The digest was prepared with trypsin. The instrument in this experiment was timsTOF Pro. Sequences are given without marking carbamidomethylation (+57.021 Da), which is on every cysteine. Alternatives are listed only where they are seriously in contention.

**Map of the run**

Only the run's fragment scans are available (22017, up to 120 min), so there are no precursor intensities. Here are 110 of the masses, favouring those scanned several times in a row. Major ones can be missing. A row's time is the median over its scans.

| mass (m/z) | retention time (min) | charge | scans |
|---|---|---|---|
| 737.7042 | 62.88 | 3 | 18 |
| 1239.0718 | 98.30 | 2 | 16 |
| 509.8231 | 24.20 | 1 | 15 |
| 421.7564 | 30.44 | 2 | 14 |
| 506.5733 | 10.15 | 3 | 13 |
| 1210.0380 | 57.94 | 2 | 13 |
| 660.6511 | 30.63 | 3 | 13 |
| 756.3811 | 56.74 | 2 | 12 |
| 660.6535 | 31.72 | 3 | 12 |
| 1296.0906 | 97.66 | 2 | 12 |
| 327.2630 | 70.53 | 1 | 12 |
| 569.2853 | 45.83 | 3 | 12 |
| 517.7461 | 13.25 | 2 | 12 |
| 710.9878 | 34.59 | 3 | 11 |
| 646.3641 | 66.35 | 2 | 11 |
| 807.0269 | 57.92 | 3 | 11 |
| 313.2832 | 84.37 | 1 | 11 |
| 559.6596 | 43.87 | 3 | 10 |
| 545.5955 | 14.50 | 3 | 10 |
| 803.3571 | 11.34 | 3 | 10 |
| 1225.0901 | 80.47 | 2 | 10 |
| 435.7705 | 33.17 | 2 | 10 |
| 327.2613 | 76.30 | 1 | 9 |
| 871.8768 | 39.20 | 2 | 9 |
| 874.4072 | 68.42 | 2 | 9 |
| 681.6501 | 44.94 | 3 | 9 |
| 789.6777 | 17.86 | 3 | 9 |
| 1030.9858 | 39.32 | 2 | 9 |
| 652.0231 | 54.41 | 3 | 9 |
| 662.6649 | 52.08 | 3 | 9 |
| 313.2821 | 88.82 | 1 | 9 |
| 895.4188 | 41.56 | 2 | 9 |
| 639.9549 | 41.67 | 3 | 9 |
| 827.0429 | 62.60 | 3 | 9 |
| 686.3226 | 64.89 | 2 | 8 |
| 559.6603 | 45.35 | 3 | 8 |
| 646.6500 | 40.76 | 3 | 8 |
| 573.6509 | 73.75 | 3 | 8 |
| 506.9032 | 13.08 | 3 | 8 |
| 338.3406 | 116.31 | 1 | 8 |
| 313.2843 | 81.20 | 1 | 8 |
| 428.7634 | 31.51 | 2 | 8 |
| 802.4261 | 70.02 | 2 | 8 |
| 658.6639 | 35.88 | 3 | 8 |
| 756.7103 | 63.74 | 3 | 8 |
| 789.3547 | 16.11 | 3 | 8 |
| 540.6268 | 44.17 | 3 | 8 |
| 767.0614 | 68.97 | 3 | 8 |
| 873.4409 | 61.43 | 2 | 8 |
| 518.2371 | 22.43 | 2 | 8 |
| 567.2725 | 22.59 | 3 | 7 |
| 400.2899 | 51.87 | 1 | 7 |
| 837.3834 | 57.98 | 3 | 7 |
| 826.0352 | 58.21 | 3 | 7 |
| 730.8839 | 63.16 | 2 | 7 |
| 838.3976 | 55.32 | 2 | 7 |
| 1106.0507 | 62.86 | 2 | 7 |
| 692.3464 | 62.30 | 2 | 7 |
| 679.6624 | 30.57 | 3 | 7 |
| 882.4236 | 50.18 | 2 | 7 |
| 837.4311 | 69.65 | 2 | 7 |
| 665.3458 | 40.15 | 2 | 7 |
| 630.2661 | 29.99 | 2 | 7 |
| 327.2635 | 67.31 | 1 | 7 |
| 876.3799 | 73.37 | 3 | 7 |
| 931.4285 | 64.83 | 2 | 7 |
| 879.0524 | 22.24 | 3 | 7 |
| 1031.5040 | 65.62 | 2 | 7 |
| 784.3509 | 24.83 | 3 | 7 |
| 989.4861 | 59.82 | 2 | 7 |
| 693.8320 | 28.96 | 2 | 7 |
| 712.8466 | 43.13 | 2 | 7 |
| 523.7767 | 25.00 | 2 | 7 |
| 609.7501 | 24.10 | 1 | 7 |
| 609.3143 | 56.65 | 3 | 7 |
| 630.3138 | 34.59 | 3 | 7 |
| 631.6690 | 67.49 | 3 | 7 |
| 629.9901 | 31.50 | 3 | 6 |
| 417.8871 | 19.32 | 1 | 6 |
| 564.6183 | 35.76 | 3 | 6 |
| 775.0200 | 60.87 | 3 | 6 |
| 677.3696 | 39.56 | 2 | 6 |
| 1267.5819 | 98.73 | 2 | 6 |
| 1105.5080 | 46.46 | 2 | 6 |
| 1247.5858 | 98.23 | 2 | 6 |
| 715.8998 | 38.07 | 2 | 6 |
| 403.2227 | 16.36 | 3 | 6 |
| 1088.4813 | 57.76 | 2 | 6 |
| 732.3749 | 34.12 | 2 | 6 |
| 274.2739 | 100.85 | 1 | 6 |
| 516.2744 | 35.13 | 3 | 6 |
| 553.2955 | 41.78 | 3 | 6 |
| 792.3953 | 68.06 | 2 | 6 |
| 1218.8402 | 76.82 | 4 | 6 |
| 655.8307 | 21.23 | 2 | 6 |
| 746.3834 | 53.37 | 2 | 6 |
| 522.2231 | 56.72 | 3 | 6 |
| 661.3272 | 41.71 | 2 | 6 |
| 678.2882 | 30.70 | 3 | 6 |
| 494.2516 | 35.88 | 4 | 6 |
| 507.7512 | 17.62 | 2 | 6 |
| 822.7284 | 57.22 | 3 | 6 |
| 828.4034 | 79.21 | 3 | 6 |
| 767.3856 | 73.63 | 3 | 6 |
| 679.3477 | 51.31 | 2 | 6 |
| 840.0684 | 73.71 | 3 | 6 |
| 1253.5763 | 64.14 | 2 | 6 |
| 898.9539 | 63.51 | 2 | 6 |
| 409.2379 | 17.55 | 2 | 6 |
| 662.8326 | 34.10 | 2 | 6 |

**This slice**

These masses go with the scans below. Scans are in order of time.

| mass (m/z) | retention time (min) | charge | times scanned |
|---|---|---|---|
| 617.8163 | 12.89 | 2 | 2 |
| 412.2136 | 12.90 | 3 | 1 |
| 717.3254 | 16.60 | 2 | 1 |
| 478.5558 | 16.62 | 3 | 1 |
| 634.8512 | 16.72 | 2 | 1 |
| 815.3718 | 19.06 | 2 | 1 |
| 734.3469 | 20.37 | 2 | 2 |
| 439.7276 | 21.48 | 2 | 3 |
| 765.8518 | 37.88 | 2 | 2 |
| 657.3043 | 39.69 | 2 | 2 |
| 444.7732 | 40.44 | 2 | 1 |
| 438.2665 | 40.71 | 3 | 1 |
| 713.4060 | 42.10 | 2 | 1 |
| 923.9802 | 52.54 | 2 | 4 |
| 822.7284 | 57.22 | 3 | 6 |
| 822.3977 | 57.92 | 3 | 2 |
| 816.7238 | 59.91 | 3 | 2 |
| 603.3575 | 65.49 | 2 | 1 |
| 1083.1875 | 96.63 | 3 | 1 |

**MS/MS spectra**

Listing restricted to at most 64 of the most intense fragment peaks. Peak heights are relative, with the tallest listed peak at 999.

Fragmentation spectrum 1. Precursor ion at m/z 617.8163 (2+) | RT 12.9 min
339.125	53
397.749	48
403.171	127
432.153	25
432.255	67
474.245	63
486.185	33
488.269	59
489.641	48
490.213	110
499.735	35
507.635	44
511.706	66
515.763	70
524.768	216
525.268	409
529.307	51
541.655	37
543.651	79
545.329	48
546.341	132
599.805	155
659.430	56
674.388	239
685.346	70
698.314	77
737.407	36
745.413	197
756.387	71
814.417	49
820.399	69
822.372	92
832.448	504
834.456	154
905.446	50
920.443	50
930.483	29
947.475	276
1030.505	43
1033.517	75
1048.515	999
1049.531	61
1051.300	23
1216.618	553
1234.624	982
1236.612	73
Ions assigned: 432.26 y(3) | 674.39 y(5) | 745.41 y(6) | 832.45 y(7) | 947.48 y(8) | 474.25 y(8)(2+) | 1048.52 y(9) | 524.77 y(9)(2+) | 490.21 b(5) | 1030.51 y(9)-H2O | 515.76 y(9)-H2O(2+) | 1234.62 parent
Possible identities: {"SVTDSAEIERK": "near certain"}

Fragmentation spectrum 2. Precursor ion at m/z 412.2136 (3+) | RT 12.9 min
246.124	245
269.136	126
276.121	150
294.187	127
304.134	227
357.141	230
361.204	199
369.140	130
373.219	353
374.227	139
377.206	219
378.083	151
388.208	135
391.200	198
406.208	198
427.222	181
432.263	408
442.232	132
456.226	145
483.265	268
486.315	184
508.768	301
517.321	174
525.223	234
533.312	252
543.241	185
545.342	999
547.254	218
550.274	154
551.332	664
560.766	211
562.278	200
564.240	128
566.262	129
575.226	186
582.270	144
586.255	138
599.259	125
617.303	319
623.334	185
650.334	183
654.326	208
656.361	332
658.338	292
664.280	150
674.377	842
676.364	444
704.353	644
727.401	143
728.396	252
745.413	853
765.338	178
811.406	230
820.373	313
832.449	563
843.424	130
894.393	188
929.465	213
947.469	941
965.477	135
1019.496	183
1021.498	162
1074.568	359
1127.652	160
Same neutral mass as scan 1, in a different charge state and at about the same time. Shared peaks include scan 1's y(3), y(5), y(6), y(7) and y(8).
Ions assigned: 432.26 y(3) | 545.34 y(4) | 674.38 y(5) | 745.41 y(6) | 373.22 y(6)(2+) | 832.45 y(7) | 947.47 y(8) | 656.36 y(5)-H2O | 727.40 y(6)-H2O | 728.40 y(6)-NH3 | 929.47 y(8)-H2O | 543.24 b(6)-H2O | 406.21 parent-H2O(3+)
Possible identities: {"SVTDSAEIERK": "near certain"}

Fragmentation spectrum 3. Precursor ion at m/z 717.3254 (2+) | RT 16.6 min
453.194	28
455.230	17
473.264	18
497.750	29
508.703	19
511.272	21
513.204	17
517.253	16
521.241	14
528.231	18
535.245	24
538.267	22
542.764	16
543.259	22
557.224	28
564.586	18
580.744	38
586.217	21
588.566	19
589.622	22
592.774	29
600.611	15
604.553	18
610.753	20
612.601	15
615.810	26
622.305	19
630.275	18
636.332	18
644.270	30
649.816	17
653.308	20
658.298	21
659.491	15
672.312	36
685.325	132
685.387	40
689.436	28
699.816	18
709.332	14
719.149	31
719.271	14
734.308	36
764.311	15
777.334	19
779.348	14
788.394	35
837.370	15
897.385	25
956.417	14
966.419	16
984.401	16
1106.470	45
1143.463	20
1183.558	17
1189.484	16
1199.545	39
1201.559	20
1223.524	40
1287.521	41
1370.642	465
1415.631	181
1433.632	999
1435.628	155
Ions assigned: 542.76 y(10)(2+) | 1199.55 y(11) | 734.31 b(7) | 897.39 b(8) | 984.40 b(9) | 1287.52 b(12) | 644.27 b(12)(2+) | 636.33 y(6)-CH4SO | 966.42 b(9)-H2O | 557.22 b(10)-H2O(2+) | 586.22 b(11)-NH3(2+) | 956.42 a(9) | 685.33 parent-CH4SO(2+) | 1433.63 parent
Possible identities: {"SFDGRGNYSM[Oxidation]GVK": "very likely"}

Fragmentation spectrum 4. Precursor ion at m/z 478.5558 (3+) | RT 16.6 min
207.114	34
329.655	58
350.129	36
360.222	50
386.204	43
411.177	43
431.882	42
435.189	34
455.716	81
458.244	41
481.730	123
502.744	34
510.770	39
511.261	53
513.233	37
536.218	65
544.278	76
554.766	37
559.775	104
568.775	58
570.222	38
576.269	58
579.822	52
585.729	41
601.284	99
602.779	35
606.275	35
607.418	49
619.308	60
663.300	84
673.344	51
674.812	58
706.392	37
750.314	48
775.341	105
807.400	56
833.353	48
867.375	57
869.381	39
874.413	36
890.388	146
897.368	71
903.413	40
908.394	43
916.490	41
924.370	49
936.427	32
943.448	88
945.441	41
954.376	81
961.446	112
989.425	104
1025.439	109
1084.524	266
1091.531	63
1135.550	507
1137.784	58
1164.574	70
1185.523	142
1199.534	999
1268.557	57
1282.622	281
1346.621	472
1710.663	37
Ions assigned: 1084.52 y(10) | 1199.53 y(11) | 1346.62 y(12) | 350.13 b(3) | 897.37 b(8) | 585.73 b(11)-H2O(2+) | 207.11 a(2) | 869.38 a(8)
Possible identities: {"SFDGRGNYSM[Oxidation]GVK": "likely"}

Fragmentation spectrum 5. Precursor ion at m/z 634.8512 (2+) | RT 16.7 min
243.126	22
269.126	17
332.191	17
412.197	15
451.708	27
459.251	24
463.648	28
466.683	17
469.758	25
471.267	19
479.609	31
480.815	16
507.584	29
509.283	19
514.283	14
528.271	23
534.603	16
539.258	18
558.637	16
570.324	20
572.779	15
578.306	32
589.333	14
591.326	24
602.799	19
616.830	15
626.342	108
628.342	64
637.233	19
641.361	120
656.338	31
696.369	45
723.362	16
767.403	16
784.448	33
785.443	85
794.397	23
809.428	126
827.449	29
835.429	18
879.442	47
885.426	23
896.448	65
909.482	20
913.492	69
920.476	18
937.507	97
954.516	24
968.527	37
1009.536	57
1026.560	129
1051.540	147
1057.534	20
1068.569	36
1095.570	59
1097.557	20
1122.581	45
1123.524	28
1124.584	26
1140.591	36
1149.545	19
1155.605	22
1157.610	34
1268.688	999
Ions assigned: 332.19 y(3) | 628.34 y(6) | 784.45 y(7) | 913.49 y(8) | 1026.56 y(9) | 1155.61 y(10) | 578.31 y(10)(2+) | 641.36 b(5) | 937.51 b(8) | 1051.54 b(9) | 1122.58 b(10) | 767.40 y(7)-NH3 | 896.45 y(8)-NH3 | 1009.54 y(9)-NH3 | 920.48 b(8)-NH3 | 626.34 parent-NH3(2+) | 1268.69 parent | 528.27 int(EIER)
Possible identities: {"IEIERPAQNAK": "near certain"}

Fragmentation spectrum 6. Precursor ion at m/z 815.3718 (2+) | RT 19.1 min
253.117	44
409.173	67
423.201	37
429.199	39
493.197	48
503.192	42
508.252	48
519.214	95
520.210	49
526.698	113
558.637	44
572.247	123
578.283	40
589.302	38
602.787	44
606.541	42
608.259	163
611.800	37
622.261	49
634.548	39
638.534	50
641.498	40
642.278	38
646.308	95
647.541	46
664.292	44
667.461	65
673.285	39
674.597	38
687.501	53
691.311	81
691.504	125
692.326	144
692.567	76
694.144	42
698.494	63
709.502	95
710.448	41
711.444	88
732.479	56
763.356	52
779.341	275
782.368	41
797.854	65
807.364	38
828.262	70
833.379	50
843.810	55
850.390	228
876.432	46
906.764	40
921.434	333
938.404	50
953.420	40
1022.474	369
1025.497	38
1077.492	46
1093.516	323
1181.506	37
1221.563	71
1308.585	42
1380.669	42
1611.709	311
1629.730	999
Ions assigned: 578.28 y(6) | 692.33 y(7) | 779.34 y(8) | 850.39 y(9) | 921.43 y(10) | 1022.47 y(11) | 1093.52 y(12) | 1221.56 y(13) | 1308.59 y(14) | 409.17 b(4) | 608.26 b(6) | 938.40 b(10) | 602.79 y(13)-NH3(2+) | 519.21 b(5)-H2O | 691.31 b(7)-H2O | 833.38 b(9)-H2O | 1629.73 parent
Possible identities: {"YSASQATAASNAASSSR": "very likely"}

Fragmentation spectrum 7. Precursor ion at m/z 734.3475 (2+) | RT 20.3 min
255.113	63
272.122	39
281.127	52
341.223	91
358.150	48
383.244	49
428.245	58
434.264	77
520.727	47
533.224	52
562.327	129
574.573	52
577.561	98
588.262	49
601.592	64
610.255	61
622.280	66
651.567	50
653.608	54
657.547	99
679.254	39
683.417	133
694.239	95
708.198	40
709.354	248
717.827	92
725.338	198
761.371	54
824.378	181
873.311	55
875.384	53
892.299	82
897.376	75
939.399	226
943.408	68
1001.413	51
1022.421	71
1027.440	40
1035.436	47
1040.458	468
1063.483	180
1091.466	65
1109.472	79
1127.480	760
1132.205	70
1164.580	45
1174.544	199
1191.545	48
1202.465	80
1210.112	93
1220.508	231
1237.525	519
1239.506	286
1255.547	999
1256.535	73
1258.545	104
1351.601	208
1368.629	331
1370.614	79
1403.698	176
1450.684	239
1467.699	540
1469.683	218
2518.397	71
Ions assigned: 434.26 y(4) | 562.33 y(5) | 709.35 y(6) | 824.38 y(7) | 939.40 y(8) | 1040.46 y(9) | 520.73 y(9)(2+) | 1127.48 y(10) | 1255.55 y(11) | 1368.63 y(12) | 341.22 b(3) | 428.25 b(4) | 1063.48 y(10)-CH4SO | 1109.47 y(10)-H2O | 1191.55 y(11)-CH4SO | 1237.53 y(11)-H2O | 1351.60 y(12)-NH3 | 725.34 parent-H2O(2+) | 1467.70 parent
Possible identities: {"VLQSTDDM[Oxidation]QSLSK": "near certain"}

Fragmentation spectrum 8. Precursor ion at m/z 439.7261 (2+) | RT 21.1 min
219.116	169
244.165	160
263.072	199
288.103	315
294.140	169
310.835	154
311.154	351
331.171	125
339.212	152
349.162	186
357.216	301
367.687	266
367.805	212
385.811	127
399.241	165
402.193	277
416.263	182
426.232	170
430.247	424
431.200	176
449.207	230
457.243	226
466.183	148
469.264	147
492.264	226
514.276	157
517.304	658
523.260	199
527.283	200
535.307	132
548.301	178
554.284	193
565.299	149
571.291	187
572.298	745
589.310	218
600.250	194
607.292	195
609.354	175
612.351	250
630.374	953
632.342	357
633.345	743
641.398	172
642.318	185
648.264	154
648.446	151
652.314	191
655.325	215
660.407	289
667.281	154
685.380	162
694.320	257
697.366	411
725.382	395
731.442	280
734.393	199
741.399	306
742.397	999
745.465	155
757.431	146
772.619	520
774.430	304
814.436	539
Ions assigned: none made
Possible identities: unidentified

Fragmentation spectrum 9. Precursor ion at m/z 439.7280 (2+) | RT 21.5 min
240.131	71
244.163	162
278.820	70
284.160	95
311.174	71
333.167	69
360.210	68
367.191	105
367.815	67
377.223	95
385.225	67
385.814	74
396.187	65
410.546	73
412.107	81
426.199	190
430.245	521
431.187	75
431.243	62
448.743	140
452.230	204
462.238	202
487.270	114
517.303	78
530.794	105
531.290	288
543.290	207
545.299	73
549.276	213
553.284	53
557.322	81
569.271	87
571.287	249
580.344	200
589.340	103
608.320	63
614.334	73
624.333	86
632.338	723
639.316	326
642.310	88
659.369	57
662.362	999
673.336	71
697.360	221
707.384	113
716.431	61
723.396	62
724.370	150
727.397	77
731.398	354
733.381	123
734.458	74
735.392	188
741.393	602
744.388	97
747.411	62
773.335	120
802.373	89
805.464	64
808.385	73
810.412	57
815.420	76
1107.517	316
Ions assigned: 244.16 y(2) | 430.25 y(3) | 531.29 y(4) | 632.34 y(5) | 731.40 y(6) | 614.33 y(5)-H2O | 284.16 b(3)-CH4SO | 571.29 b(5)-CH4SO
Possible identities: {"M[Oxidation]VTTWPK": "very likely"}

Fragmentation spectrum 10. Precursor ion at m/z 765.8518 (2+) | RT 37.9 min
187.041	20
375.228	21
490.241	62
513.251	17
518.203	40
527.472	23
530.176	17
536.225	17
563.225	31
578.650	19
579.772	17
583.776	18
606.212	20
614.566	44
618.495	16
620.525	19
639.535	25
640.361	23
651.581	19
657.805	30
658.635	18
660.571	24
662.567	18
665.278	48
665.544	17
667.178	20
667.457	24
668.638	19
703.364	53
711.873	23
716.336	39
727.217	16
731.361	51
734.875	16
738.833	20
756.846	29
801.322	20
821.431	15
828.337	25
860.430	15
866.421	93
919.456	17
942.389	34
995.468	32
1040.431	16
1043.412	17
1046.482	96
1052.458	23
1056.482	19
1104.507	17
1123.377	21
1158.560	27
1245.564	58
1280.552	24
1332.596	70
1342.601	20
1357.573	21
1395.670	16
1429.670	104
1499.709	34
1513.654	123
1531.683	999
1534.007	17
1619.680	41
Ions assigned: 375.23 y(3) | 703.36 y(6) | 866.42 y(7) | 995.47 y(8) | 1158.56 y(9) | 579.77 y(9)(2+) | 1245.56 y(10) | 1332.60 y(11) | 1429.67 y(12) | 536.23 b(5) | 665.28 b(6) | 828.34 b(7) | 942.39 b(8) | 657.81 y(11)-H2O(2+) | 756.85 parent-H2O(2+)
Possible identities: {"TPSSYEYNVDVTR": "near certain"}

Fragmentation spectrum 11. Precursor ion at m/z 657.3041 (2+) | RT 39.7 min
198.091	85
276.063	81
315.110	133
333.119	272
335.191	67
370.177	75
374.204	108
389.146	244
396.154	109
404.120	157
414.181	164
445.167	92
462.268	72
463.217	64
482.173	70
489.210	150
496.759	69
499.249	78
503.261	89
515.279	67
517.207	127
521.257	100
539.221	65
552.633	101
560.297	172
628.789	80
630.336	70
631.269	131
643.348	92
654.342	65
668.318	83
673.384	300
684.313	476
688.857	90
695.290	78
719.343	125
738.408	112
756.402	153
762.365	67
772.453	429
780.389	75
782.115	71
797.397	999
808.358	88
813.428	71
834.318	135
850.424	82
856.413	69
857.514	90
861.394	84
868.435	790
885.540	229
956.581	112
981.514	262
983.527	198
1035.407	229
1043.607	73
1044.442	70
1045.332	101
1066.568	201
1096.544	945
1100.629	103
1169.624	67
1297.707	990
Ions assigned: 335.19 y(3) | 521.26 y(5) | 684.31 y(6) | 797.40 y(7) | 868.44 y(8) | 981.51 y(9) | 1096.54 y(10) | 628.79 y(11)(2+) | 517.21 b(5) | 850.42 y(8)-H2O | 489.21 a(5) | 389.15 int(CDL) | 463.22 int(ALYD)
Possible identities: {"GCDLALYDASTK": "near certain"}

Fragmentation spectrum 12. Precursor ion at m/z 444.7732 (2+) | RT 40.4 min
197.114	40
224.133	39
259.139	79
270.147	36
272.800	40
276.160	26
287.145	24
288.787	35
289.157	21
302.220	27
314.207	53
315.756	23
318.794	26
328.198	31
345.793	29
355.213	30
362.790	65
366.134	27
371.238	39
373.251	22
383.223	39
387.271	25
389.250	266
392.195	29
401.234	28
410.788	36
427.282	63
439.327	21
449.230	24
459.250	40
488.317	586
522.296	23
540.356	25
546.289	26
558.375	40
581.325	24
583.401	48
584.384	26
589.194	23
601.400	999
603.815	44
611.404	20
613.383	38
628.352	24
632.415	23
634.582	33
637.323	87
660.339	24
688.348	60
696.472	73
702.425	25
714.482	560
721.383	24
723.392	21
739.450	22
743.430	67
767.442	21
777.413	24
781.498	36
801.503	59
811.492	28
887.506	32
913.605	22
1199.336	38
Ions assigned: 276.16 y(2) | 389.25 y(3) | 488.32 y(4) | 601.40 y(5) | 714.48 y(6) | 801.50 y(7) | 401.23 b(4) | 613.38 b(6) | 259.14 y(2)-NH3 | 371.24 y(3)-H2O | 583.40 y(5)-H2O | 584.38 y(5)-NH3 | 696.47 y(6)-H2O | 270.15 b(3)-H2O | 383.22 b(4)-H2O | 314.21 int(SIL) | 439.33 int(ILVI)
Possible identities: {"SSILVITR": "near certain"}

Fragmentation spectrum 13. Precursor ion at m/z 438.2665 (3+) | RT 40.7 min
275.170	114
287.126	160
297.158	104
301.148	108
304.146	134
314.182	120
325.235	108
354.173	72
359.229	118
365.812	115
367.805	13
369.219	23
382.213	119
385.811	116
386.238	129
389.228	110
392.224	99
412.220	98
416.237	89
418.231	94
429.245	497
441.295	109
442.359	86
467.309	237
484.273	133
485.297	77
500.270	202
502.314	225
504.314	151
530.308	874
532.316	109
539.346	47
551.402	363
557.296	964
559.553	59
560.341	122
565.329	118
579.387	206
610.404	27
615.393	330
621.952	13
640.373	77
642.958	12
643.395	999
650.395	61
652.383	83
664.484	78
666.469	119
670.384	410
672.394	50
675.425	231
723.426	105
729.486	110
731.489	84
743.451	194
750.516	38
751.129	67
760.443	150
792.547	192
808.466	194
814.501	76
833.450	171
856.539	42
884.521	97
Ions assigned: 275.17 y(3) | 429.25 y(5) | 500.27 y(6) | 557.30 y(7) | 670.38 y(8) | 304.15 b(2) | 530.31 b(4) | 643.40 b(5) | 884.52 b(8) | 314.18 y(4)-H2O | 412.22 y(5)-NH3 | 389.23 a(3) | 502.31 a(4) | 615.39 a(5) | 856.54 a(8)
Possible identities: {"M[Oxidation]RIILLGAPGAGK": "near certain"}

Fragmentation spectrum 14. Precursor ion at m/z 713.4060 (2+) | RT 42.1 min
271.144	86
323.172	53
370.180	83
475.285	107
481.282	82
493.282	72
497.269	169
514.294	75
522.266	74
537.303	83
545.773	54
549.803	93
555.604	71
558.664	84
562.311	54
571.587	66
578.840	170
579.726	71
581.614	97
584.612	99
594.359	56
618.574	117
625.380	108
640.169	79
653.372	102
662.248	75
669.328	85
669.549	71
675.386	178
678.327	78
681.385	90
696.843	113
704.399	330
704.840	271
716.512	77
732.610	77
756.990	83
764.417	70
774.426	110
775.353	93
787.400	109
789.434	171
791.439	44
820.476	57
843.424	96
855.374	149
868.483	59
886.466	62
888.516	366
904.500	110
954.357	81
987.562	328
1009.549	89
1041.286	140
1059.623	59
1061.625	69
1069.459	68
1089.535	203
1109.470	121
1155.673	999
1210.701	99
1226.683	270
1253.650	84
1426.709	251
Ions assigned: 475.29 y(4) | 562.31 y(5) | 789.43 y(7) | 888.52 y(8) | 1155.67 y(11) | 271.14 b(3) | 704.40 parent-H2O(2+) | 594.36 int(PAVVNI)
Possible identities: {"QAAPAVVNISTVQK": "toss-up"}

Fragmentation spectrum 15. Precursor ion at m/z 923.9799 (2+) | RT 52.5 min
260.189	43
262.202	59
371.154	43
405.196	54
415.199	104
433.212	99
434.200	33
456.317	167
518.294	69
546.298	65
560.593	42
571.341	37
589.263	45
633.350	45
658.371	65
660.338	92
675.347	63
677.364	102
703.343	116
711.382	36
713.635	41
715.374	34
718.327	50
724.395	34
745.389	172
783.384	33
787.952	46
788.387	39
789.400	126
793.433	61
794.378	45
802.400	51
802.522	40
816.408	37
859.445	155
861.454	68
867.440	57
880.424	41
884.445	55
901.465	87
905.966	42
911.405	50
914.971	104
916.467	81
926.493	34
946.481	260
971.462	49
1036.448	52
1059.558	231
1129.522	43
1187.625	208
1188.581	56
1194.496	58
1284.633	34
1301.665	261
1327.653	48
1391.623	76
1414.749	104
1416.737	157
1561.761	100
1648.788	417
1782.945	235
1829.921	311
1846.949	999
Ions assigned: 456.32 y(4) | 571.34 y(5) | 658.37 y(6) | 859.45 y(8) | 946.48 y(9) | 1059.56 y(10) | 1187.63 y(11) | 1301.67 y(12) | 1414.75 y(13) | 1561.76 y(14) | 1648.79 y(15) | 433.21 b(4) | 546.30 b(5) | 660.34 b(6) | 788.39 b(7) | 901.47 b(8) | 1391.62 b(13) | 1284.63 y(12)-NH3 | 816.41 y(15)-NH3(2+) | 415.20 b(4)-H2O | 724.40 b(7)-CH4SO | 884.45 b(8)-NH3 | 518.29 a(5) | 914.97 parent-H2O(2+) | 1846.95 parent
Possible identities: {"VVSM[Oxidation]INQLSNSSDPVLK": "near certain"}

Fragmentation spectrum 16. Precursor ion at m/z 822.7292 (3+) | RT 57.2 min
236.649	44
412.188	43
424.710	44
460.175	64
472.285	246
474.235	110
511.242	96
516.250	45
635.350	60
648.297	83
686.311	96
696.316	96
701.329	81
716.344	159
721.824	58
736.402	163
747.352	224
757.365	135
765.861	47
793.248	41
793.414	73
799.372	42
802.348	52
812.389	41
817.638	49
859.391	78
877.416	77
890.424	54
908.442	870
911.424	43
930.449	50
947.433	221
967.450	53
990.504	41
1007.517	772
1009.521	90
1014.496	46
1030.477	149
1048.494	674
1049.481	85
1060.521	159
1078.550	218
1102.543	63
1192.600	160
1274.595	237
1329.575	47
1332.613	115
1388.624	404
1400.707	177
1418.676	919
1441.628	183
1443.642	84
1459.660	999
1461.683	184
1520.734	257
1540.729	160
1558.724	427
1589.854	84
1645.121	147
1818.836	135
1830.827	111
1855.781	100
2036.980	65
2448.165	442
Ions assigned: 472.29 y(4) | 236.65 y(4)(2+) | 635.35 y(5) | 736.40 y(6) | 793.41 y(7) | 908.44 y(8) | 1007.52 y(9) | 1078.55 y(10) | 1192.60 y(11) | 1418.68 y(13) | 2036.98 y(19) | 648.30 b(6) | 947.43 b(9) | 474.24 b(9)(2+) | 1048.49 b(10) | 1274.60 b(12) | 1388.62 b(13) | 1459.66 b(14) | 1558.72 b(15) | 890.42 y(8)-H2O | 990.50 y(9)-NH3 | 1060.52 y(10)-H2O | 1400.71 y(13)-H2O | 701.33 y(13)-NH3(2+) | 412.19 b(4)-H2O | 859.39 b(8)-NH3 | 1030.48 b(10)-H2O | 686.31 b(13)-NH3(2+) | 721.82 b(14)-NH3(2+) | 1540.73 b(15)-H2O
Possible identities: {"KDGEAFVEATPENAVN[Deamidated]GTYPLSR": "near certain"}

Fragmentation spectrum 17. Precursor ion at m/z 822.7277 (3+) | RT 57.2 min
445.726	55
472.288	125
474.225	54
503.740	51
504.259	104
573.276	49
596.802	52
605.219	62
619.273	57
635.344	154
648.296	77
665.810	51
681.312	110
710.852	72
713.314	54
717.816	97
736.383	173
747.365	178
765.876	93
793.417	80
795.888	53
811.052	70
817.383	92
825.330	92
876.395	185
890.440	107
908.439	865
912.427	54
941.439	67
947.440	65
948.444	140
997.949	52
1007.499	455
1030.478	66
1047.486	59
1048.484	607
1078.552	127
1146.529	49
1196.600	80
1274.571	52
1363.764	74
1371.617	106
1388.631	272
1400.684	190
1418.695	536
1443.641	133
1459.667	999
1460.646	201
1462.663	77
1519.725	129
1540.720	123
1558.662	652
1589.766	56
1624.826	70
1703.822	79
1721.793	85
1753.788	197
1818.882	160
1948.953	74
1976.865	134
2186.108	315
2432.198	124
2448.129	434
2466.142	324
Same precursor as scan 16 and at about the same time. Shared peaks include scan 16's b(14), y(4), y(5), y(7), y(8), y(9), y(10) and y(13).
Ions assigned: 472.29 y(4) | 635.34 y(5) | 793.42 y(7) | 908.44 y(8) | 1007.50 y(9) | 504.26 y(9)(2+) | 1078.55 y(10) | 596.80 y(11)(2+) | 1418.70 y(13) | 1519.73 y(14) | 795.89 y(15)(2+) | 1818.88 y(17) | 648.30 b(6) | 747.37 b(7) | 876.40 b(8) | 947.44 b(9) | 474.23 b(9)(2+) | 1048.48 b(10) | 573.28 b(11)(2+) | 1274.57 b(12) | 1388.63 b(13) | 1459.67 b(14) | 997.95 b(19)(2+) | 1146.53 b(22)(2+) | 890.44 y(8)-H2O | 445.73 y(8)-H2O(2+) | 1400.68 y(13)-H2O | 1948.95 y(18)-NH3 | 1030.48 b(10)-H2O | 1371.62 b(13)-NH3 | 1540.72 b(15)-H2O | 1976.87 b(19)-H2O
Possible identities: {"KDGEAFVEATPENAVN[Deamidated]GTYPLSR": "near certain"}

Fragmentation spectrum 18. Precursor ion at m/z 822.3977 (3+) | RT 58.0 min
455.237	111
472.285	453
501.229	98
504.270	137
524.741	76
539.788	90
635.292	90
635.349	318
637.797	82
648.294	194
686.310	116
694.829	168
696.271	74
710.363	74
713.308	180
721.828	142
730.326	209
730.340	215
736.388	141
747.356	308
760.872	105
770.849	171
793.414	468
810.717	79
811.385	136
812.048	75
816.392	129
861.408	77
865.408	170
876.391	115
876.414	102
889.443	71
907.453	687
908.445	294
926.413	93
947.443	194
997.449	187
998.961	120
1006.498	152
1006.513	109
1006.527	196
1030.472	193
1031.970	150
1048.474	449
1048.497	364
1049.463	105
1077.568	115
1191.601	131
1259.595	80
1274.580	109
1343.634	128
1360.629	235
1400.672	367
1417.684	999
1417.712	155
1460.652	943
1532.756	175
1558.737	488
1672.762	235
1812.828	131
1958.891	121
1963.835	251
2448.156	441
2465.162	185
Compared with scan 17, this peptide measures about 0.99 Da lighter. Recurring here: scan 17's b(7), b(8), b(9), b(10), b(12), y(4), y(5) and y(7). Moved by the same mass, divided by the ion's charge: that scan's b(19)(2+) to 997.45, y(8) to 907.45, y(9) to 1006.53, y(10) to 1077.57, y(13) to 1417.71.
Ions assigned: 472.29 y(4) | 635.35 y(5) | 736.39 y(6) | 793.41 y(7) | 907.45 y(8) | 1006.53 y(9) | 1077.57 y(10) | 1191.60 y(11) | 1417.71 y(13) | 501.23 b(5) | 648.29 b(6) | 747.36 b(7) | 876.41 b(8) | 947.44 b(9) | 1048.50 b(10) | 524.74 b(10)(2+) | 1274.58 b(12) | 637.80 b(12)(2+) | 694.83 b(13)(2+) | 730.34 b(14)(2+) | 1558.74 b(15) | 1672.76 b(16) | 865.41 b(17)(2+) | 997.45 b(19)(2+) | 889.44 y(8)-H2O | 1400.67 y(13)-NH3 | 1030.47 b(10)-H2O | 686.31 b(13)-NH3(2+) | 721.83 b(14)-NH3(2+) | 1812.83 b(18)-H2O | 816.39 parent-H2O(3+)
Possible identities: {"KDGEAFVEATPENAVNGTYPLSR": "near certain"}

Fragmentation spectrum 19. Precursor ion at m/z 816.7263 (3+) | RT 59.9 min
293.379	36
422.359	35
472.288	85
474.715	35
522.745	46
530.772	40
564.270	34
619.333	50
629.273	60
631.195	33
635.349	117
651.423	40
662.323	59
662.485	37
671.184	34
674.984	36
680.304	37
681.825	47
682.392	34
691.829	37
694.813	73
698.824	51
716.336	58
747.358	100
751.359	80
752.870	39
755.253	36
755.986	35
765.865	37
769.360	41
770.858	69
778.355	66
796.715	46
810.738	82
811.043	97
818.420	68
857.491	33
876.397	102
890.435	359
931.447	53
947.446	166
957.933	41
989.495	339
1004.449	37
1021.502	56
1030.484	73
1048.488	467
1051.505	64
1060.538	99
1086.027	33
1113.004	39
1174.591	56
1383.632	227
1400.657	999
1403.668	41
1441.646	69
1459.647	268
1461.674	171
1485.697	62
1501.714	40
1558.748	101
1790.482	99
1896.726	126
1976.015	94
Ions assigned: 472.29 y(4) | 635.35 y(5) | 890.44 y(8) | 989.50 y(9) | 1060.54 y(10) | 530.77 y(10)(2+) | 1174.59 y(11) | 1400.66 y(13) | 1501.71 y(14) | 751.36 y(14)(2+) | 747.36 b(7) | 876.40 b(8) | 947.45 b(9) | 1048.49 b(10) | 694.81 b(13)(2+) | 1459.65 b(14) | 1558.75 b(15) | 1383.63 y(13)-NH3 | 691.83 y(13)-H2O(2+) | 778.36 y(15)-NH3(2+) | 1030.48 b(10)-H2O | 564.27 b(11)-H2O(2+) | 629.27 b(12)-NH3(2+) | 1441.65 b(14)-H2O | 770.86 b(15)-H2O(2+) | 810.74 parent-H2O(3+) | 811.04 parent-NH3(3+)
Possible identities: {"KDGEAFVEATPENAVN[Ammonia-loss]GTYPLSR": "toss-up"}

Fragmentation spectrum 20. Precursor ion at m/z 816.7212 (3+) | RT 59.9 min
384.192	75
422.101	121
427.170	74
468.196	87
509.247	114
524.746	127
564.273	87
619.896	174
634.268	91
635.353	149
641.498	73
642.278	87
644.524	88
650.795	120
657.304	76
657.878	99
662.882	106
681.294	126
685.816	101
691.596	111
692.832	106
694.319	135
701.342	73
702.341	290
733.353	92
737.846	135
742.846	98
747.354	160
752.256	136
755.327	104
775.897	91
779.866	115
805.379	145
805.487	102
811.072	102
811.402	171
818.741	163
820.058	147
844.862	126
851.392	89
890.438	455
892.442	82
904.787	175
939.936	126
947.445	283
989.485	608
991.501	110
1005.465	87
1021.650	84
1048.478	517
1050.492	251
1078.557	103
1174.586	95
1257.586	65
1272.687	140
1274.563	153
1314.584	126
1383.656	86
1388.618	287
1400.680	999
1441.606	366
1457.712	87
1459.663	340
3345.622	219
Ions assigned: 635.35 y(5) | 890.44 y(8) | 989.49 y(9) | 1174.59 y(11) | 1400.68 y(13) | 851.39 y(16)(2+) | 747.35 b(7) | 947.45 b(9) | 1048.48 b(10) | 524.75 b(10)(2+) | 1274.56 b(12) | 1388.62 b(13) | 1459.66 b(14) | 779.87 b(15)(2+) | 1383.66 y(13)-NH3 | 742.85 y(14)-NH3(2+) | 892.44 y(17)-NH3(2+) | 564.27 b(11)-H2O(2+) | 1257.59 b(12)-NH3 | 685.82 b(13)-H2O(2+)
Possible identities: {"KDGEAFVEATPENAVN[Ammonia-loss]GTYPLSR": "long shot"}

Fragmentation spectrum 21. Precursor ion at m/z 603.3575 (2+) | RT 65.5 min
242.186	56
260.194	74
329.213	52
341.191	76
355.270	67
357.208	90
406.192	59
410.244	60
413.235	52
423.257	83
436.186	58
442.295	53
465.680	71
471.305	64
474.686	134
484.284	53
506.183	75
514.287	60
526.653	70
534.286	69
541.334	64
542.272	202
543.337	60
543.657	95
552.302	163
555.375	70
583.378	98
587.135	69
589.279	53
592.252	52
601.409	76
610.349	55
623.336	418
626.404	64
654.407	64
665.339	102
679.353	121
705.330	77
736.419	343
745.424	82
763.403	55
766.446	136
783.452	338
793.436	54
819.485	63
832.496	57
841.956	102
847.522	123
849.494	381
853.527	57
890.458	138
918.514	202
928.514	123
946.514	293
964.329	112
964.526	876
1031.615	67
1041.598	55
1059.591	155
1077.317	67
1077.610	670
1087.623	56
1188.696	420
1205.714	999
Ions assigned: 260.19 y(2) | 423.26 y(3) | 552.30 y(4) | 623.34 y(5) | 736.42 y(6) | 849.49 y(7) | 964.53 y(8) | 1077.61 y(9) | 242.19 b(2) | 357.21 b(3) | 583.38 b(5) | 654.41 b(6) | 783.45 b(7) | 946.51 b(8) | 1059.59 b(9) | 534.29 y(4)-H2O | 928.51 b(8)-H2O | 1041.60 b(9)-H2O | 329.21 a(3) | 406.19 int(EYL) | 413.24 int(DLLA)
Possible identities: {"KLDLLAEYLK": "near certain"}

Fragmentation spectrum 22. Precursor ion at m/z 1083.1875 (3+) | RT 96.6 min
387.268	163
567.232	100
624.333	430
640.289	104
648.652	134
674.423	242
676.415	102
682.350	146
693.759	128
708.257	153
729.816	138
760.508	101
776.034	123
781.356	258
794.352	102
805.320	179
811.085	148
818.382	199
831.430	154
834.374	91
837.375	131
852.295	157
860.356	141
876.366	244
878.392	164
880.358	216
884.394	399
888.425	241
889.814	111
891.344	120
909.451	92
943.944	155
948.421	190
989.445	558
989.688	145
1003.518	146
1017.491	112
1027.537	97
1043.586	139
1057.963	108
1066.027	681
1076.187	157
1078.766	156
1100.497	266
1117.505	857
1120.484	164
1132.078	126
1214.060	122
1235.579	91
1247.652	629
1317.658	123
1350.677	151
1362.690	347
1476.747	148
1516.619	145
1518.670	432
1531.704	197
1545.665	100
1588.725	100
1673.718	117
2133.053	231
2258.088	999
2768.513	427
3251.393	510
Ions assigned: 387.27 y(3) | 674.42 y(6) | 1003.52 y(9) | 1247.65 y(11) | 624.33 y(11)(2+) | 1362.69 y(12) | 831.43 y(15)(2+) | 1017.49 y(19)(2+) | 1066.03 y(20)(2+) | 876.37 b(8) | 989.45 b(9) | 1117.51 b(10) | 1673.72 b(16) | 1100.50 b(10)-NH3
Possible identities: {"GINESDM[Oxidation]ILQPDDAASVLDPFAEESTVIVR": "very likely"}

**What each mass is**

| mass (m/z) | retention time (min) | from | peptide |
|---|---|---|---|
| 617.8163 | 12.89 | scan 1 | SVTDSAEIERK |
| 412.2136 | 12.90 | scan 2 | SVTDSAEIERK |
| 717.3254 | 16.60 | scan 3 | SFDGRGNYSM[Oxidation]GVK |
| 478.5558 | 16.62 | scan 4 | SFDGRGNYSM[Oxidation]GVK (uncertain) |
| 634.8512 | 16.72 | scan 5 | IEIERPAQNAK |
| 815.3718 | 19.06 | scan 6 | YSASQATAASNAASSSR |
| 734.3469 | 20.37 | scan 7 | VLQSTDDM[Oxidation]QSLSK |
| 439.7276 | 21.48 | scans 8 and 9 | M[Oxidation]VTTWPK |
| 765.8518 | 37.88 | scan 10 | TPSSYEYNVDVTR |
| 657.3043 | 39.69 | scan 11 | GCDLALYDASTK |
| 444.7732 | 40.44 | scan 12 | SSILVITR |
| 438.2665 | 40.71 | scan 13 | M[Oxidation]RIILLGAPGAGK |
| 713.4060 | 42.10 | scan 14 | QAAPAVVNISTVQK (only a guess) |
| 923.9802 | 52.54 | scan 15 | VVSM[Oxidation]INQLSNSSDPVLK |
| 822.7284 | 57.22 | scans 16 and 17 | KDGEAFVEATPENAVN[Deamidated]GTYPLSR |
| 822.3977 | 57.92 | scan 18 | KDGEAFVEATPENAVNGTYPLSR |
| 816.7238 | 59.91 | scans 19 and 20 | KDGEAFVEATPENAVN[Ammonia-loss]GTYPLSR (only a guess) |
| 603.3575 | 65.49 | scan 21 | KLDLLAEYLK |
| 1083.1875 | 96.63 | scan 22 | GINESDM[Oxidation]ILQPDDAASVLDPFAEESTVIVR |